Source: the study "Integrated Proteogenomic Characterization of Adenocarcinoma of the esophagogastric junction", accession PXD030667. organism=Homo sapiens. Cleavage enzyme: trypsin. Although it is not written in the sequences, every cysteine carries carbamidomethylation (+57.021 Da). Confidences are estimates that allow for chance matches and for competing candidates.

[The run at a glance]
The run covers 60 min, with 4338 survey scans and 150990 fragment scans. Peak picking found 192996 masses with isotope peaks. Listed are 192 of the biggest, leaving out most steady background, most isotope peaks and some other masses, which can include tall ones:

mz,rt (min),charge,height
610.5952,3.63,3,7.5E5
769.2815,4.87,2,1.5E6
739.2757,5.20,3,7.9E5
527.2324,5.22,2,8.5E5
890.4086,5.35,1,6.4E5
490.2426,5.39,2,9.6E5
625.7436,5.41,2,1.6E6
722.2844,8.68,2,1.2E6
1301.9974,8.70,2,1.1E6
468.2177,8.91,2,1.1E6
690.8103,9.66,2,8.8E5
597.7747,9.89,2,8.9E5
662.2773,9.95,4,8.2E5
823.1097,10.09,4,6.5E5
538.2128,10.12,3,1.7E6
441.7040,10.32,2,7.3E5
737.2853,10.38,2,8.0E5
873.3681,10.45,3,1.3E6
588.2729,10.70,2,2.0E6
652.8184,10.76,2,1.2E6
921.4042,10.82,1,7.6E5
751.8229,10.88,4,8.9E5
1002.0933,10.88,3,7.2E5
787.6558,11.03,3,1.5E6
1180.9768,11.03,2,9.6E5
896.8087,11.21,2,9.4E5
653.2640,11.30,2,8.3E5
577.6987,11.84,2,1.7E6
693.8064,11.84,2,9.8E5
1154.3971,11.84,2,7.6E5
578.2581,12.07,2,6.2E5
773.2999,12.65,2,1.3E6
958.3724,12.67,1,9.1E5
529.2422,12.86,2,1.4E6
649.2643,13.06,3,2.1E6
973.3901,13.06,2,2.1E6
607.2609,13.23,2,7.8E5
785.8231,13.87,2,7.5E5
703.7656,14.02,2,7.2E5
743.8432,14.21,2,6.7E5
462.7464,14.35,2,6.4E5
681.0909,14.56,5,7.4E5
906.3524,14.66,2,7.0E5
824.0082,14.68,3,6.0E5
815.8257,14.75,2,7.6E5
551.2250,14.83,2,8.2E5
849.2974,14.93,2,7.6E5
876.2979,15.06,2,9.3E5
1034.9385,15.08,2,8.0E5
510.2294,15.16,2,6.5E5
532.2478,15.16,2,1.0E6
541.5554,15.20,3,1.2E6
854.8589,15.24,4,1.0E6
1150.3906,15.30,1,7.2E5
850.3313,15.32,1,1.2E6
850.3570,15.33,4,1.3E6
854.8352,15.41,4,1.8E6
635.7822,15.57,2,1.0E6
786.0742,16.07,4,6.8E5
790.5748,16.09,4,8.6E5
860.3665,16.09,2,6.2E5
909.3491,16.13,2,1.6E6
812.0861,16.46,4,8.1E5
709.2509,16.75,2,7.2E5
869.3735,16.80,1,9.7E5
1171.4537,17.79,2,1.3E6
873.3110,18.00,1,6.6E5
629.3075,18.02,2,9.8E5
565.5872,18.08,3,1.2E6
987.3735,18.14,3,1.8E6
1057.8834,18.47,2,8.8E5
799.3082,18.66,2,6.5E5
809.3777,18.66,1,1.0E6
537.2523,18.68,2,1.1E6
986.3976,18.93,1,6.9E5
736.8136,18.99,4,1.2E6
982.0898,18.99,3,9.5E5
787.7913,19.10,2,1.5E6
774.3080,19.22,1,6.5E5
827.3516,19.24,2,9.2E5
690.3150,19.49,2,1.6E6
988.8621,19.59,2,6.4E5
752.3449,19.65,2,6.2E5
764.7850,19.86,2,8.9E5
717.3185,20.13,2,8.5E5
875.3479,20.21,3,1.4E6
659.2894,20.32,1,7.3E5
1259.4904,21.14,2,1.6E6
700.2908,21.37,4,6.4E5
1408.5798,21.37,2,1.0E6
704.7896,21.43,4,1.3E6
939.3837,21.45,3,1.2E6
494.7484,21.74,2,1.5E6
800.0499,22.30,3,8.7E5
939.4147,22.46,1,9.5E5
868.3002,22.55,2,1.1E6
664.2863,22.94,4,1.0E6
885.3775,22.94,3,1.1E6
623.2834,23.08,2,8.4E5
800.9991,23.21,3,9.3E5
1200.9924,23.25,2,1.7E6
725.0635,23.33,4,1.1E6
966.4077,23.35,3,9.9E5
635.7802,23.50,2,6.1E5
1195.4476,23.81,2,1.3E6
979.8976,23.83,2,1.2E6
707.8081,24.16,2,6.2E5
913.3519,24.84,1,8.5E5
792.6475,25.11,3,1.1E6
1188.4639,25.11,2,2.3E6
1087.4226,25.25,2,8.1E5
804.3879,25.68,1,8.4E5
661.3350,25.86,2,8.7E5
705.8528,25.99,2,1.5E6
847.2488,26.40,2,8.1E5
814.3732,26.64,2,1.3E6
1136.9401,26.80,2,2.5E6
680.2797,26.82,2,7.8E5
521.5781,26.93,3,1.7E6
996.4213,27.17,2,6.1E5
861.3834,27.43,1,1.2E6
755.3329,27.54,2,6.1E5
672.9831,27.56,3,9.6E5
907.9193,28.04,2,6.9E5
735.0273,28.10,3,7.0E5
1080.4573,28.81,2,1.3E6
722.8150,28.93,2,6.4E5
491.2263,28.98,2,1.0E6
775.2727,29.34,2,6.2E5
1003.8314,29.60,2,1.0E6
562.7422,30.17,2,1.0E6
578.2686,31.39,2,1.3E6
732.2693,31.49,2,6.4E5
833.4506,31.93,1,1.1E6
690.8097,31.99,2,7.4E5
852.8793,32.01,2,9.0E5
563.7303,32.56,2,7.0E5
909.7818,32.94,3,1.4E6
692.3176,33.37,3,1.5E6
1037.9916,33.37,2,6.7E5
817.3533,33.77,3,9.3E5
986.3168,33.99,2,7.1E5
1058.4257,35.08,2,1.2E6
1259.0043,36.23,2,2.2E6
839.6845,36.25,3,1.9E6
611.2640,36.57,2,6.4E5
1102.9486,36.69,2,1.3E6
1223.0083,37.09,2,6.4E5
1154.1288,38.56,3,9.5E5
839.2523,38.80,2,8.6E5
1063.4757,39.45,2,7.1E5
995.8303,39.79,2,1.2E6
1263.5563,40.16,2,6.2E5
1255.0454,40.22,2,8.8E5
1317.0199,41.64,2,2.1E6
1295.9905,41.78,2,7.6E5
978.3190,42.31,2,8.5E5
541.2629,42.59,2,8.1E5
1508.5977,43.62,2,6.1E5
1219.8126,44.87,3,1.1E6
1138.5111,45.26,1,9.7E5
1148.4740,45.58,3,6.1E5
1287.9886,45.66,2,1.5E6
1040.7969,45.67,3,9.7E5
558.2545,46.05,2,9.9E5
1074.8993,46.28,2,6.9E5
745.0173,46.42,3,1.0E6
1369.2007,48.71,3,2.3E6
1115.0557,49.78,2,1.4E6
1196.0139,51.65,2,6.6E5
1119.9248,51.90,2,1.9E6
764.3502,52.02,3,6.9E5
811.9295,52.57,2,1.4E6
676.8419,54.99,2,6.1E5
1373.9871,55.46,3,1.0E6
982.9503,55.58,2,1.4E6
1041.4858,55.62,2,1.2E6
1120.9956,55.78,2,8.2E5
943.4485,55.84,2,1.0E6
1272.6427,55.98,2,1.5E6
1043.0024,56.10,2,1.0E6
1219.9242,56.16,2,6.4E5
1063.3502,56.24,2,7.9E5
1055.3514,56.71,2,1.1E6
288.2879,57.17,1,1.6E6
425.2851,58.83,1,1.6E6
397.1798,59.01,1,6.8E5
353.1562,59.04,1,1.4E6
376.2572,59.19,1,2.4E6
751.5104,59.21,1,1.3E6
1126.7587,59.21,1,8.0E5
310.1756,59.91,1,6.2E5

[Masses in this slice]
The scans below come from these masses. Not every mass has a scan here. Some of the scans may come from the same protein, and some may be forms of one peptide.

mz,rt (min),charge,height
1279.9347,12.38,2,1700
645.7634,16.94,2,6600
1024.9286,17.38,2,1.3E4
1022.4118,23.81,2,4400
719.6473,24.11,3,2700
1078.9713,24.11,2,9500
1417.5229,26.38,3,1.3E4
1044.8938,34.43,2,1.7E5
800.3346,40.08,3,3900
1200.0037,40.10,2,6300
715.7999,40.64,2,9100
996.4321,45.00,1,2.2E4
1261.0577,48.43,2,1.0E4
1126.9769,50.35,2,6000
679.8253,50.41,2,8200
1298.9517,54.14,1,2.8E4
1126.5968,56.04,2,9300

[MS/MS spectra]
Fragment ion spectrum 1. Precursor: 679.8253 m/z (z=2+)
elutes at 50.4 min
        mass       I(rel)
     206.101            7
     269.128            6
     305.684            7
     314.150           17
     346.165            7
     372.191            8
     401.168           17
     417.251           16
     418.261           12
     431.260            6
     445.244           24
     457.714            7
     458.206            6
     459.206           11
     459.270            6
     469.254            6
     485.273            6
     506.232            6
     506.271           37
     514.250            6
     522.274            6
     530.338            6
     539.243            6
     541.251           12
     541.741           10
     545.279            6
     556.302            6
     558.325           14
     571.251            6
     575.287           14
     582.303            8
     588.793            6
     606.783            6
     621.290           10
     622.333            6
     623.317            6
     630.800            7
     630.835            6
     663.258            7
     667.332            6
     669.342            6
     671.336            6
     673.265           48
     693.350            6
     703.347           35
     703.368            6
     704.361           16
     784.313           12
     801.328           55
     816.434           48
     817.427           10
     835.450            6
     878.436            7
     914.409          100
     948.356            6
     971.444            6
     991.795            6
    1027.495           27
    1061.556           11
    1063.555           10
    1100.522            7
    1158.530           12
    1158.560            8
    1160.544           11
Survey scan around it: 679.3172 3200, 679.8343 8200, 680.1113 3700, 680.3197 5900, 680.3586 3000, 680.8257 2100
Annotation: 914.409 y7 | 801.328 y6 | 673.265 y5 | 816.434 y7-H3PO4 | 506.271 y4 | 703.347 y6-H3PO4 | 1027.495 y8 | 445.244 b4 | 314.150 b3-H2O | 401.168 y6^2 | 417.251 a4 | 558.325 b5 | 575.287 y5-H3PO4 | 784.313 y6-NH3 | 1158.530 y9 | 621.290 y10-H2O^2 | 457.714 y7^2 | 571.251 y9-NH3^2 | 630.835 parent-H3PO4^2 | 514.250 y8^2 | 530.338 a5
First choice: VTMILQS[Phospho]PSFR (98%)
Source protein: Beta-adducin (ADD2, P35612)

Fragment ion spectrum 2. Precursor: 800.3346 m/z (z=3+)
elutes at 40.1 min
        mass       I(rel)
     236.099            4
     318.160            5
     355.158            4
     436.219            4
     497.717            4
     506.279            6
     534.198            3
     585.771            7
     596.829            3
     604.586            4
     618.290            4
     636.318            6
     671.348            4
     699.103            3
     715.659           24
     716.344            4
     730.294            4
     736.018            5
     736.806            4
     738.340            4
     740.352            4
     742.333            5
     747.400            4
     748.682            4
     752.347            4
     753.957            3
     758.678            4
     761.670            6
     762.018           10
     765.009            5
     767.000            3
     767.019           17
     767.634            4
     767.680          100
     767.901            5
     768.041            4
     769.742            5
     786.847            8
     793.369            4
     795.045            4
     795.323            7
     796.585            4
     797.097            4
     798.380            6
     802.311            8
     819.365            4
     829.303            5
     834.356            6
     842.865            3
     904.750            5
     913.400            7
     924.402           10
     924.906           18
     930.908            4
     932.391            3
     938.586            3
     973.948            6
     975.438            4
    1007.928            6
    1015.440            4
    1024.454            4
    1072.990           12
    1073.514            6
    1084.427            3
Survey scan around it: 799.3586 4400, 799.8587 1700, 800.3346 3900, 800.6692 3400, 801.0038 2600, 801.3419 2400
Annotation: 767.680 parent-H3PO4^3 | 715.659 y18^3 | 924.906 y15^2 iso1 | 1072.990 y18^2 | 924.402 y15^2 | 913.400 y7 | 585.771 y9^2 | 973.948 y16^2 | 834.356 y14-NH3^2 | 798.380 y6 | 742.333 y12^2 | 318.160 y5^2 | 829.303 b7 | 1024.454 y17^2 | 1015.440 y17-H2O^2 | 355.158 b4-H3PO4 | 618.290 y5-NH3 | 842.865 y14^2 | 534.198 b5-H2O
First choice: SS[Phospho]PTVYNSPTDKEDYMTDLR (70%); or S[Phospho]SPTVYNSPTDKEDYMTDLR (25%)
The site of the modification is ambiguous.
Source protein: Transmembrane protein 209 (TMEM209, Q96SK2)

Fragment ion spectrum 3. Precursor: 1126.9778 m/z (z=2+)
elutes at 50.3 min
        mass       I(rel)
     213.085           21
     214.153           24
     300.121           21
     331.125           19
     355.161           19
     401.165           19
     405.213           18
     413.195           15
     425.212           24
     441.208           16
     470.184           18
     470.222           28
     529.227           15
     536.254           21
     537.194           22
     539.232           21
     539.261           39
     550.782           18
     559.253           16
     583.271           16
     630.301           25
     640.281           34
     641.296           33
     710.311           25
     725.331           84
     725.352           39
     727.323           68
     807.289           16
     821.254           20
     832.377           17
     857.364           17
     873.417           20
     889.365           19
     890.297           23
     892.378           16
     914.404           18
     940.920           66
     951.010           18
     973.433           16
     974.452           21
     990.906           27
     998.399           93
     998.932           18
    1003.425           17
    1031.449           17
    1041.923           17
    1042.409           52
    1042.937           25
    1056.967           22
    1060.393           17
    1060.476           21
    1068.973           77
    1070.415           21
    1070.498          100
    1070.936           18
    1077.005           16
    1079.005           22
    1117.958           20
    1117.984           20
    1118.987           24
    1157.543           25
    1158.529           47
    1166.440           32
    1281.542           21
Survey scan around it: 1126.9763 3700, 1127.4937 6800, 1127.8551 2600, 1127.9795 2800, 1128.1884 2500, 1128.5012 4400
Annotation: 1070.498 y8 | 998.399 y17^2 | 725.331 y5 | 727.323 b8-H3PO4 | 539.261 y4 | 640.281 b7-H2O | 470.222 b5 | 1157.543 y9 | 425.212 y3 | 539.232 b6-H2O | 1070.415 y19^2 | 1117.984 parent-H2O^2 | 401.165 internal-PDST | 1041.923 y18^2 | 807.289 b8-H2O | 892.378 y15^2 | 973.433 y7
First choice: LGSPDSTS[Phospho]PSSSPTFWNYSR (60%); or LGSPDS[Phospho]TSPSSSPTFWNYSR (20%); or LGSPDST[Phospho]SPSSSPTFWNYSR (15%)
The site of the modification is ambiguous.
Source protein: Transmembrane protein 209 (TMEM209, Q96SK2)

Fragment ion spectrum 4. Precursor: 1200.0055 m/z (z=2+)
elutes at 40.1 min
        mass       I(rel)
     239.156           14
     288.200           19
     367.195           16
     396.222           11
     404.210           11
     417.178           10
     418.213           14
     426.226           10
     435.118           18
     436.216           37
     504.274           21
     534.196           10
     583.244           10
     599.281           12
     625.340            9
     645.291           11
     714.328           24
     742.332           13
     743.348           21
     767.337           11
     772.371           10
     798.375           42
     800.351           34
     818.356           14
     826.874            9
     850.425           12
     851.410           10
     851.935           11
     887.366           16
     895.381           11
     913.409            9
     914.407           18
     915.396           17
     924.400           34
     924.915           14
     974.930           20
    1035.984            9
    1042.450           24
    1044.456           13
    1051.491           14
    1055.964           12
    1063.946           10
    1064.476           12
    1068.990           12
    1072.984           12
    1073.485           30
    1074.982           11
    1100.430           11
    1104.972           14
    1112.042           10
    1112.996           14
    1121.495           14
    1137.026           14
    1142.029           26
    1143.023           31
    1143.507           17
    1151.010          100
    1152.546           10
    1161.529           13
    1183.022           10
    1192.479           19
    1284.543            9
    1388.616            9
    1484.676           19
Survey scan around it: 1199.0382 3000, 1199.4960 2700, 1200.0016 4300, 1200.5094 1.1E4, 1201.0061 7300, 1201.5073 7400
Annotation: 1151.010 parent-H3PO4^2 | 798.375 y6 | 924.400 y15^2 | 1073.485 y18^2 iso1 | 1042.450 y8 | 504.274 y4 | 288.200 y2 | 915.396 y15-H2O^2 | 818.356 b8-H3PO4 | 742.332 y12^2 | 1064.476 y18-NH3^2 | 1072.984 y18^2 | 534.196 b5-H2O | 1063.946 b19-H3PO4^2 | 1388.616 b13-H3PO4
First choice: SS[Phospho]PTVYNSPTDKEDYMTDLR (65%); or S[Phospho]SPTVYNSPTDKEDYMTDLR (25%)
The site of the modification is ambiguous.
Source protein: Transmembrane protein 209 (TMEM209, Q96SK2)

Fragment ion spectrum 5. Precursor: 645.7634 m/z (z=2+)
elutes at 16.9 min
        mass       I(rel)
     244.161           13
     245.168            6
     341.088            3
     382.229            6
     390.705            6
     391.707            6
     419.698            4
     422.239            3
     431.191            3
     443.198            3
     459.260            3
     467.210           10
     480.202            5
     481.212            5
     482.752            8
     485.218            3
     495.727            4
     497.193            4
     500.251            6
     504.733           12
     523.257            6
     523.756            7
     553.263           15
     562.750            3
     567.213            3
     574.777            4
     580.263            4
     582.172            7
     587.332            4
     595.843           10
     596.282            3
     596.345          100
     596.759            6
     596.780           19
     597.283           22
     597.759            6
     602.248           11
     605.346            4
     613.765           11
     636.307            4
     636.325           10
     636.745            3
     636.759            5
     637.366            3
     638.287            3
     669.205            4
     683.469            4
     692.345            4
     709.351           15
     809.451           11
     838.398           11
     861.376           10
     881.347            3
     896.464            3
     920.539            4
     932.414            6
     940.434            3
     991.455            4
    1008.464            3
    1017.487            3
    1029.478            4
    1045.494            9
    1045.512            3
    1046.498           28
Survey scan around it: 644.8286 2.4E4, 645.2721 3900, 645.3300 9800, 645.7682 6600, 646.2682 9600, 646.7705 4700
Annotation: 597.283 parent-H3PO4^2 iso1 | 596.780 parent-H3PO4^2 | 553.263 y10-H3PO4^2 | 709.351 y6 | 504.733 y9-H3PO4^2 | 602.248 y10^2 | 838.398 y7 | 613.765 parent-CH4SO^2 | 582.172 b5 | 636.759 parent-H2O^2 | 419.698 y7^2 | 669.205 b6 | 1008.464 y9-H3PO4
First choice: SPS[Phospho]TESQLM[Oxidation]SK (75%); or SPST[Phospho]ESQLM[Oxidation]SK (20%)
The site of the modification is ambiguous.
Source protein: Beta-adducin (ADD2, P35612)

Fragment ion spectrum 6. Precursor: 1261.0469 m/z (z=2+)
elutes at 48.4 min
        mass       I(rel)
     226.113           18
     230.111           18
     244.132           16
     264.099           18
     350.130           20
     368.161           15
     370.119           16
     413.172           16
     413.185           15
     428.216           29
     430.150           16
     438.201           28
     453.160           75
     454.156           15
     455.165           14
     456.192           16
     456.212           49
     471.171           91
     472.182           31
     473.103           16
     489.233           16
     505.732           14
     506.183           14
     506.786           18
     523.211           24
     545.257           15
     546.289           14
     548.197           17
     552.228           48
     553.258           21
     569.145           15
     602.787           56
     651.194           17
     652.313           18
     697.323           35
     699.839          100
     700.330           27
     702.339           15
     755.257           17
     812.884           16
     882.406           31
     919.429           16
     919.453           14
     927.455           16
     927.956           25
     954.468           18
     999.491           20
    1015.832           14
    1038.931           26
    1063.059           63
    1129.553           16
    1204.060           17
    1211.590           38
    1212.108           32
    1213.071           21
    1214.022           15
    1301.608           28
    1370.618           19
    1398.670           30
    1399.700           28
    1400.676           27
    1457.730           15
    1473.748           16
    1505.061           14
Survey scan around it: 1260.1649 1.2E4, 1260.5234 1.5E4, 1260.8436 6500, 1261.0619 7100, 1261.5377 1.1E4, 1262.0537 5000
Annotation: 699.839 y12^2 | 471.171 b4-H3PO4 | 697.323 y5 | 882.406 y7 | 1398.670 y12 | 1301.608 y11 | 553.258 internal-PEAASP | 230.111 internal-AAS | 370.119 b3-H3PO4 | 569.145 b4
First choice: [Acetyl]-S[Phospho]EETVPEAASPPPPQGQPYFDR (85%)
Source protein: Beta-adducin (ADD2, P35612)

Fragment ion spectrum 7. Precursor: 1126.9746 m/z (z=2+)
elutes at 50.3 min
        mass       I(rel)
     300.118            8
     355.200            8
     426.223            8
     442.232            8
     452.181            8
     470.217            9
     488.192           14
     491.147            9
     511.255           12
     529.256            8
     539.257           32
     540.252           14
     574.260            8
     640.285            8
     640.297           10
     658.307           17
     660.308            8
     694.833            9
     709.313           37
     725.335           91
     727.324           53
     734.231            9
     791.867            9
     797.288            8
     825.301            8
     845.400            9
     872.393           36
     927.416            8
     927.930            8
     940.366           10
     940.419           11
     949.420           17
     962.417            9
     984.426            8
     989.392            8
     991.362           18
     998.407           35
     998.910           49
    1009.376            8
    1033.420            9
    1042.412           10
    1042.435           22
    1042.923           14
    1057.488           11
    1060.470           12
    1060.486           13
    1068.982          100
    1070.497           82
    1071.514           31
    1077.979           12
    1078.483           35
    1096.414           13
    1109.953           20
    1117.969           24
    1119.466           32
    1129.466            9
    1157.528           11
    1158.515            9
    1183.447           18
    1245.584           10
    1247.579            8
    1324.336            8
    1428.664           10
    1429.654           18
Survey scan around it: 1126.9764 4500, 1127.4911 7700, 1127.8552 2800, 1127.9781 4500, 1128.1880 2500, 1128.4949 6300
Annotation: 725.335 y5 | 1070.497 y8 | 727.324 b8-H3PO4 | 998.910 y17^2 iso1 | 872.393 y6 | 998.407 y17^2 | 539.257 y4 | 1117.969 parent-H2O^2 | 991.362 b10-H2O | 1183.447 b12 | 658.307 b7 | 949.420 y17-H3PO4^2 | 1096.414 b11 | 1077.979 parent-H3PO4^2 | 1157.528 y9 | 640.297 b7-H2O | 1428.664 y12 | 1033.420 y18-NH3^2 | 470.217 b5 | 300.118 internal-SPD | 355.200 b4 | 989.392 y17-H2O^2 | 825.301 b8 | 1009.376 b10
First choice: LGSPDSTS[Phospho]PSSSPTFWNYSR (90%); or LGSPDST[Phospho]SPSSSPTFWNYSR (5%)
The site of the modification is ambiguous.
Source protein: Transmembrane protein 209 (TMEM209, Q96SK2)

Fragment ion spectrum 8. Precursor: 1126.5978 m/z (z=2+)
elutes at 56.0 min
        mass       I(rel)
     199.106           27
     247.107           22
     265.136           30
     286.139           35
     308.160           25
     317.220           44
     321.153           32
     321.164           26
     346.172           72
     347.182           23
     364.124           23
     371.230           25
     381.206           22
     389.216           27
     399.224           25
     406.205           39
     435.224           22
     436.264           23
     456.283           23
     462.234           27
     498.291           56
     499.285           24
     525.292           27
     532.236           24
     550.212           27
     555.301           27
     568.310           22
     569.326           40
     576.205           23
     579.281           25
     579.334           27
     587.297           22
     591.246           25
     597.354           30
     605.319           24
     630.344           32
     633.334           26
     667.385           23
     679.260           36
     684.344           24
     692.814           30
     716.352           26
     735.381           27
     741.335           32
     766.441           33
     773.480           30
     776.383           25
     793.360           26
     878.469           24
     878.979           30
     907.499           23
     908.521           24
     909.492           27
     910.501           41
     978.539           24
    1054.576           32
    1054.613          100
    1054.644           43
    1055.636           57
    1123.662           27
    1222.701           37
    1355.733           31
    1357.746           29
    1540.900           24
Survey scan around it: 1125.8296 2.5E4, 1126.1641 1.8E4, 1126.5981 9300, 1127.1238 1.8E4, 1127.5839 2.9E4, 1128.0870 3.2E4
Annotation: 1054.613 y10 | 346.172 b3-H2O | 317.220 y3 | 1222.701 y12-H3PO4 | 909.492 y17^2 | 1123.662 y11-H3PO4 | 633.334 b6 | 247.107 b2-H2O | 435.224 b4
First choice: YTVAPTSLVVS[Phospho]PGQQTLLGLK (90%)
Source protein: Transmembrane protein 209 (TMEM209, Q96SK2)

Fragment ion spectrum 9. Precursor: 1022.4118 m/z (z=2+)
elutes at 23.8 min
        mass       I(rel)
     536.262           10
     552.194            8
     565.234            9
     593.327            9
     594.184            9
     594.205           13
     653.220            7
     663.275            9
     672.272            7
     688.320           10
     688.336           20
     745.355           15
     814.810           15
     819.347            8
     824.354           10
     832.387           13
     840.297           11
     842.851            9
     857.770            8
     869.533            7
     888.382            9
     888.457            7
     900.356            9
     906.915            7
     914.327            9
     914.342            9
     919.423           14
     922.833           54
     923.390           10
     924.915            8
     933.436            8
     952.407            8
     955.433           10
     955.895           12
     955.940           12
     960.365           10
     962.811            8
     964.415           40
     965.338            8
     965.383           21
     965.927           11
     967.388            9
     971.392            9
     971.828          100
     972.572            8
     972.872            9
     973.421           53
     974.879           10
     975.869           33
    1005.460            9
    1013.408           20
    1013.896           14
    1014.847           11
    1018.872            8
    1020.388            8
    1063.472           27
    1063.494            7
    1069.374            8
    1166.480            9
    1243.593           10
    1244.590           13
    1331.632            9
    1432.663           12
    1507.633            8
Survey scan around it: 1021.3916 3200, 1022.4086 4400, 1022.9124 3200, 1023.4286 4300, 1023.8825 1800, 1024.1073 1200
Annotation: 973.421 parent-H3PO4^2 | 1063.472 y12 | 965.383 y20^2 | 688.336 y7 | 1013.408 parent-H2O^2 | 745.355 y8 | 919.423 y10 | 1013.896 parent-NH3^2 | 832.387 y9 | 824.354 y18-H3PO4^2 | 594.184 b6 | 1507.633 y16
First choice: NPSS[Phospho]AGSWNSGSSGPGSTGNR (55%); or NPSSAGS[Phospho]WNSGSSGPGSTGNR (20%); or NPS[Phospho]SAGSWNSGSSGPGSTGNR (10%)
The site of the modification is ambiguous.
Source protein: Fibrinogen alpha chain (FGA, P02671)

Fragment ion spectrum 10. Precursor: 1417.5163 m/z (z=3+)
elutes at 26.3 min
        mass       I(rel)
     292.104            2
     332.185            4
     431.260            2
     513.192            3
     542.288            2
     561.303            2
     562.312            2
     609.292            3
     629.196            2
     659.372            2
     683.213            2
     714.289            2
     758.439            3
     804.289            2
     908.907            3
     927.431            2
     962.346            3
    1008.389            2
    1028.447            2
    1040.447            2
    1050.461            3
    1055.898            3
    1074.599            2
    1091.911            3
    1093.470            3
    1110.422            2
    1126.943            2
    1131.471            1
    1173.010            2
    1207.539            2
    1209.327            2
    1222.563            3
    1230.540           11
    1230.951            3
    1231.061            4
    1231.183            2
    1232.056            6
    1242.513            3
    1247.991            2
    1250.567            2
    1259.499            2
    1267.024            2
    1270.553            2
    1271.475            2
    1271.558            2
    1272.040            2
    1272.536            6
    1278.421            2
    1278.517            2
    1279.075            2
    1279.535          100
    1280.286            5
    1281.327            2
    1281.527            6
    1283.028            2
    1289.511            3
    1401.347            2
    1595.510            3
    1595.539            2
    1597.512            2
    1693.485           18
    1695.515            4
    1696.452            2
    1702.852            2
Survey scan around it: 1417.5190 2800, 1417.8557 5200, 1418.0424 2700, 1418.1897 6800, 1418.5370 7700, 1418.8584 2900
Annotation: no ion series assigned
First choice: unknown

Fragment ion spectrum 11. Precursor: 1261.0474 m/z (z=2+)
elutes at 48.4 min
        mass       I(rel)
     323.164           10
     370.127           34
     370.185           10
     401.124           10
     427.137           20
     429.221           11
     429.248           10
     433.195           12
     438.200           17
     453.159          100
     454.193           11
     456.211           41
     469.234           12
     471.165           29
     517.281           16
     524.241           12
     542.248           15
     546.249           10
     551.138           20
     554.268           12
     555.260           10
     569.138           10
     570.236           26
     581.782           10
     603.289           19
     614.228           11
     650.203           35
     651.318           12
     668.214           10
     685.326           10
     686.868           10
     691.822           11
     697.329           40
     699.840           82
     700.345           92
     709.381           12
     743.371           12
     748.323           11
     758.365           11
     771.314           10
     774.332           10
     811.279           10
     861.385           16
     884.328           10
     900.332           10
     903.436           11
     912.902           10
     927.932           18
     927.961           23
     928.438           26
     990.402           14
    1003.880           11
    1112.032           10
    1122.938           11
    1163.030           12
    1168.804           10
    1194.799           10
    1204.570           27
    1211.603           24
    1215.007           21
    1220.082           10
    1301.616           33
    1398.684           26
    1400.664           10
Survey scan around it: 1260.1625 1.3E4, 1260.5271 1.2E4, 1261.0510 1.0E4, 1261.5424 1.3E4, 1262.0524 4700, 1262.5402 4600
Same precursor as scan 6 and at about the same time. Shared peaks include that scan's b4, y5, y11, y12 and y12^2.
Annotation: 700.345 y12^2 iso1 | 699.840 y12^2 | 456.211 internal-PEAAS | 697.329 y5 | 650.203 b5-H2O | 370.127 b3-H3PO4 | 1301.616 y11 | 471.165 b4-H3PO4 | 1204.570 y10 | 570.236 b5-H3PO4 | 1398.684 y12 | 551.138 b4-H2O | 651.318 y11^2 | 743.371 y13^2 | 569.138 b4 | 668.214 b5
First choice: [Acetyl]-S[Phospho]EETVPEAASPPPPQGQPYFDR (90%)
Source protein: Beta-adducin (ADD2, P35612)

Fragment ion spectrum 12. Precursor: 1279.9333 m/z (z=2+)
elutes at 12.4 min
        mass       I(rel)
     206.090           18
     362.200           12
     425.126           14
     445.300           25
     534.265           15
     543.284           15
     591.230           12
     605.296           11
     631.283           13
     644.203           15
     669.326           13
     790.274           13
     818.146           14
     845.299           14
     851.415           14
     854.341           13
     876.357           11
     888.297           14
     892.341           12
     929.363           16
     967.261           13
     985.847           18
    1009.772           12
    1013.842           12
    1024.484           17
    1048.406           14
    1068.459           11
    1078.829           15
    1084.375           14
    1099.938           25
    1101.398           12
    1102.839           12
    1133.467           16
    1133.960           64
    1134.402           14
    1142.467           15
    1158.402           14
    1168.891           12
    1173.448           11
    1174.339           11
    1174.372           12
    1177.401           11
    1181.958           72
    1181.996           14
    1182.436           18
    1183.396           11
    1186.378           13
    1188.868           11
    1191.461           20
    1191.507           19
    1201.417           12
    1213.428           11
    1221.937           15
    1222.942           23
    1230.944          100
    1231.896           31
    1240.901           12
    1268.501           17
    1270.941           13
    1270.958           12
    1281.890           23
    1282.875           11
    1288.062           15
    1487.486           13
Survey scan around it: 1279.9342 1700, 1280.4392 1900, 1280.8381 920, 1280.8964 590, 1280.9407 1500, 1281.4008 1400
Annotation: 1230.944 parent-H3PO4^2 | 543.284 b5 | 669.326 b7-H3PO4 | 1270.941 parent-H2O^2 | 1201.417 y10 | 362.200 y3 | 605.296 y5
First choice: ASLRDS[Phospho]GHGDS[Phospho]DQADS[Phospho]DQDTNK (40%)
Source protein: Protocadherin-17 (PCDH17, O14917), if the peptide is right

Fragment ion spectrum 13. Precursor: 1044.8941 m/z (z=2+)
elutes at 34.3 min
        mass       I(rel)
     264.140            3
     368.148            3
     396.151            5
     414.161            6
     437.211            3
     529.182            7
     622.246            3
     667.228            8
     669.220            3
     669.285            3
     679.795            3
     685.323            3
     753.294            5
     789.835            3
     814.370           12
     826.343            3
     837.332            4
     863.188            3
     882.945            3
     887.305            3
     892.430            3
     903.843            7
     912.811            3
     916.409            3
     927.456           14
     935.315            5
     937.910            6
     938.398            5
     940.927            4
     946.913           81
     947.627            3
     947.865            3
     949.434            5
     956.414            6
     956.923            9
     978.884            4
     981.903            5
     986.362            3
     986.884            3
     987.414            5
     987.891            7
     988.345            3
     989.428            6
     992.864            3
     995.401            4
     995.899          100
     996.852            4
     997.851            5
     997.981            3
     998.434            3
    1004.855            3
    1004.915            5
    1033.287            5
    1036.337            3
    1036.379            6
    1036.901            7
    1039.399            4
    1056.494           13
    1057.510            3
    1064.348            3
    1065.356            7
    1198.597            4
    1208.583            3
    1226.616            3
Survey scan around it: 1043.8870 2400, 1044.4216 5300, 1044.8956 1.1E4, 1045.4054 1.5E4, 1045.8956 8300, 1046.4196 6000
Annotation: 995.899 parent-H3PO4^2 | 1036.379 parent-NH3^2 | 826.343 b7-H3PO4
First choice: MYVHPES[Phospho]PNTGS[Phospho]HWMR (30%); or MYVHPES[Phospho]PNT[Phospho]GSHWMR (10%); or MY[Phospho]VHPESPNTGS[Phospho]HWMR (5%); or MY[Phospho]VHPES[Phospho]PNTGSHWMR (5%)
The site of the modification is ambiguous.
Source protein: Eomesodermin homolog (EOMES, O95936), if the peptide is right

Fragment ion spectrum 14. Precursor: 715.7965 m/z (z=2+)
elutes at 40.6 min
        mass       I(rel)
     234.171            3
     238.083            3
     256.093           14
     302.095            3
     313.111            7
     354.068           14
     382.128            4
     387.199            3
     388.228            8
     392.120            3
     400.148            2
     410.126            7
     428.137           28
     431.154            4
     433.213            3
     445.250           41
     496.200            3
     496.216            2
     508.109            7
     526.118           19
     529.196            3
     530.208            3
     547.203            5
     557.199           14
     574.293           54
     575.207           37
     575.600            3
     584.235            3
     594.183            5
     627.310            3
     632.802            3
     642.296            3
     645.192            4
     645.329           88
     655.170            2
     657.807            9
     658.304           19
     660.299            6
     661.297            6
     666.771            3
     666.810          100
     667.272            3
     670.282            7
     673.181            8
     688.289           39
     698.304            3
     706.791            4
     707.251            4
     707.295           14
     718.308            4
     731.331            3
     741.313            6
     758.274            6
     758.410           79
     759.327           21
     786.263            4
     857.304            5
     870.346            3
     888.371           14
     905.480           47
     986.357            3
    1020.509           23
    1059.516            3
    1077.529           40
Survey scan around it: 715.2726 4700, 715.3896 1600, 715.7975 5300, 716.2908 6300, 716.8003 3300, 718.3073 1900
Annotation: 666.810 parent-H3PO4^2 | 645.329 y7 | 758.410 y8 | 574.293 y6 | 905.480 y9 | 445.250 y5 | 1077.529 y11 | 688.289 b7-H3PO4 | 575.207 b6-H3PO4 | 428.137 b5-H3PO4 | 1020.509 y10 | 759.327 b8-H3PO4 | 526.118 b5 | 888.371 b9-H3PO4 | 256.093 b3-H3PO4 | 354.068 b3 | 673.181 b6 | 388.228 y4 | 508.109 b5-H2O | 313.111 b4-H3PO4 | 758.274 a7 | 857.304 b8 | 706.791 parent-H2O^2 | 645.192 a6 | 786.263 b7 | 1059.516 y11-H2O | 986.357 b9 | 302.095 internal-EGD | 655.170 b6-H2O
First choice: S[Phospho]GEGDFLAEGGGVR (99%)
Source protein: Fibrinogen alpha chain (FGA, P02671)

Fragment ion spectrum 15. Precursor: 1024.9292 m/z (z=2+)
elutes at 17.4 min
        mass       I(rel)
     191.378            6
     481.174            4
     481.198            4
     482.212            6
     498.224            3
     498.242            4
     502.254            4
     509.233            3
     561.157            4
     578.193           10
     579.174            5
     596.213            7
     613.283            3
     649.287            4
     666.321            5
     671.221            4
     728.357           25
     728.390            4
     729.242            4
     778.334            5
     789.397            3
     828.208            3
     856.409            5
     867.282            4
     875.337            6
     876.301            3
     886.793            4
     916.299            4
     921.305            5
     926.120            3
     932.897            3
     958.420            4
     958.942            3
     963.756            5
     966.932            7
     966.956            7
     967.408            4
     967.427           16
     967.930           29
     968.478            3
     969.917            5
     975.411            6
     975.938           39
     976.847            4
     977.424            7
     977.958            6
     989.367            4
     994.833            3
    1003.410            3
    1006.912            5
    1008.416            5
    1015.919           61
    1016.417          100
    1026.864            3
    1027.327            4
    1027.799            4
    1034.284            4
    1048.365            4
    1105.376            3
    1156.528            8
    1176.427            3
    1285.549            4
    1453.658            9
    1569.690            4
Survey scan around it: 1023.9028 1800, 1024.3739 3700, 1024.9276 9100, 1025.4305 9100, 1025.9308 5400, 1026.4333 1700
Annotation: 1016.417 parent-NH3^2 | 1015.919 parent-H2O^2 | 975.938 parent-H3PO4^2 | 728.357 y6 | 578.193 b5-H2O | 1453.658 y14 | 1156.528 y11 | 596.213 b5 | 875.337 b8-H2O | 856.409 y7 | 666.321 b7-H3PO4 | 579.174 b5-NH3 | 967.408 b10-H3PO4 | 1048.365 b10-NH3 | 481.174 b4 | 502.254 y4 | 1285.549 y12 | 613.283 y5-H2O | 1105.376 b11-NH3 | 498.224 b5-H3PO4 | 876.301 b8-NH3 | 1176.427 b12-NH3
First choice: QGS[Phospho]KDPAEGDGAQPEETPR (90%)
Source protein: Neutral alpha-glucosidase AB (GANAB, Q14697)

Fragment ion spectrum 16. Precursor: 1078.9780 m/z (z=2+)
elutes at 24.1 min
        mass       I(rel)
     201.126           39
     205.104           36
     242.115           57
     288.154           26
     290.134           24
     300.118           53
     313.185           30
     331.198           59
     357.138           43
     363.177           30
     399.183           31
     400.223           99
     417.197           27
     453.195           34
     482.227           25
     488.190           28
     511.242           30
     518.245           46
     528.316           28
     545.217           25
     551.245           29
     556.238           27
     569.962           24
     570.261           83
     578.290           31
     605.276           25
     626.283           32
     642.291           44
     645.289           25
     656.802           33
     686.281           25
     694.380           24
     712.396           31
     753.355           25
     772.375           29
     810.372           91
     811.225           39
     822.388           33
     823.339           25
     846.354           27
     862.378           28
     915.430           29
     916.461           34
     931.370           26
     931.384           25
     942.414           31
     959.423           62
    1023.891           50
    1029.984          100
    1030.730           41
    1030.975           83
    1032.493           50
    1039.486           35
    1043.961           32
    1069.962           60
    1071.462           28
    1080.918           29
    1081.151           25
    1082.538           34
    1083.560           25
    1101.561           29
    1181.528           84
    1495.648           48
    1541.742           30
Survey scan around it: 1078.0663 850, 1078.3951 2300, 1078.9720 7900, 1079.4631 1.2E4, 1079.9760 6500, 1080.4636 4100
Annotation: 1029.984 parent-H3PO4^2 | 400.223 y4-H3PO4 | 810.372 y7 | 959.423 b10-H2O | 1069.962 parent-H2O^2 | 331.198 y3 | 242.115 internal-SGP | 300.118 b3-H2O | 1495.648 y14 | 518.245 b5 | 1082.538 y11-H3PO4 | 626.283 y5 | 712.396 y7-H3PO4 | 399.183 b4-H2O | 313.185 y3-H2O | 528.316 y5-H3PO4 | 417.197 b4 | 288.154 internal-SVT | 605.276 b6 | 290.134 a3
First choice: TESVTSGPMSPEGSPSKS[Phospho]PSK (85%)
Source protein: Beta-adducin (ADD2, P35612)

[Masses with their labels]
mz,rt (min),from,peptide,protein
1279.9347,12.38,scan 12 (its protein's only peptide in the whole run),ASLRDS[Phospho]GHGDS[Phospho]DQADS[Phospho]DQDTNK (only a guess),"PCDH17, if the peptide is right (rests on one peptide)"
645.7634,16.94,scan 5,SPS[Phospho]TESQLM[Oxidation]SK (site uncertain),ADD2
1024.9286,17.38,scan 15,QGS[Phospho]KDPAEGDGAQPEETPR,GANAB
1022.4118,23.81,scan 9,NPSS[Phospho]AGSWNSGSSGPGSTGNR (site uncertain),FGA
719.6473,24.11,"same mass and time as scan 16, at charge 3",TESVTSGPMSPEGSPSKS[Phospho]PSK,ADD2
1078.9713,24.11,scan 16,TESVTSGPMSPEGSPSKS[Phospho]PSK,ADD2
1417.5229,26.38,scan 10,unassigned,-
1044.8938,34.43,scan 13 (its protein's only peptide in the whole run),MYVHPES[Phospho]PNTGS[Phospho]HWMR (only a guess),"EOMES, if the peptide is right (rests on one peptide)"
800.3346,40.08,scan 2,SS[Phospho]PTVYNSPTDKEDYMTDLR (site uncertain),TMEM209
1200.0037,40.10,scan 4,SS[Phospho]PTVYNSPTDKEDYMTDLR (site uncertain),TMEM209
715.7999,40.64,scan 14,S[Phospho]GEGDFLAEGGGVR,FGA
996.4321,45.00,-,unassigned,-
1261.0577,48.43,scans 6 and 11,[Acetyl]-S[Phospho]EETVPEAASPPPPQGQPYFDR,ADD2
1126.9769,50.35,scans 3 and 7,LGSPDSTS[Phospho]PSSSPTFWNYSR (site uncertain),TMEM209
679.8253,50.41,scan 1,VTMILQS[Phospho]PSFR,ADD2
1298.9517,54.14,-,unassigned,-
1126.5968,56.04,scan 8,YTVAPTSLVVS[Phospho]PGQQTLLGLK,TMEM209

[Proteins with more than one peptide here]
- Scans 1, 5, 6, 11 and 16: 4 peptides of Beta-adducin (ADD2, P35612). These scans cover residues 2-23, 54-64, 530-540 and 684-704 of its 726 residues.
- Scans 2, 3, 4, 7 and 8: 3 peptides of Transmembrane protein 209 (TMEM209, Q96SK2). These scans cover residues 88-108, 221-240 and 258-277 of its 561 residues.
- Scans 9 and 14: 2 peptides of Fibrinogen alpha chain (FGA, P02671). These scans cover residues 22-35 and 288-308 of its 866 residues.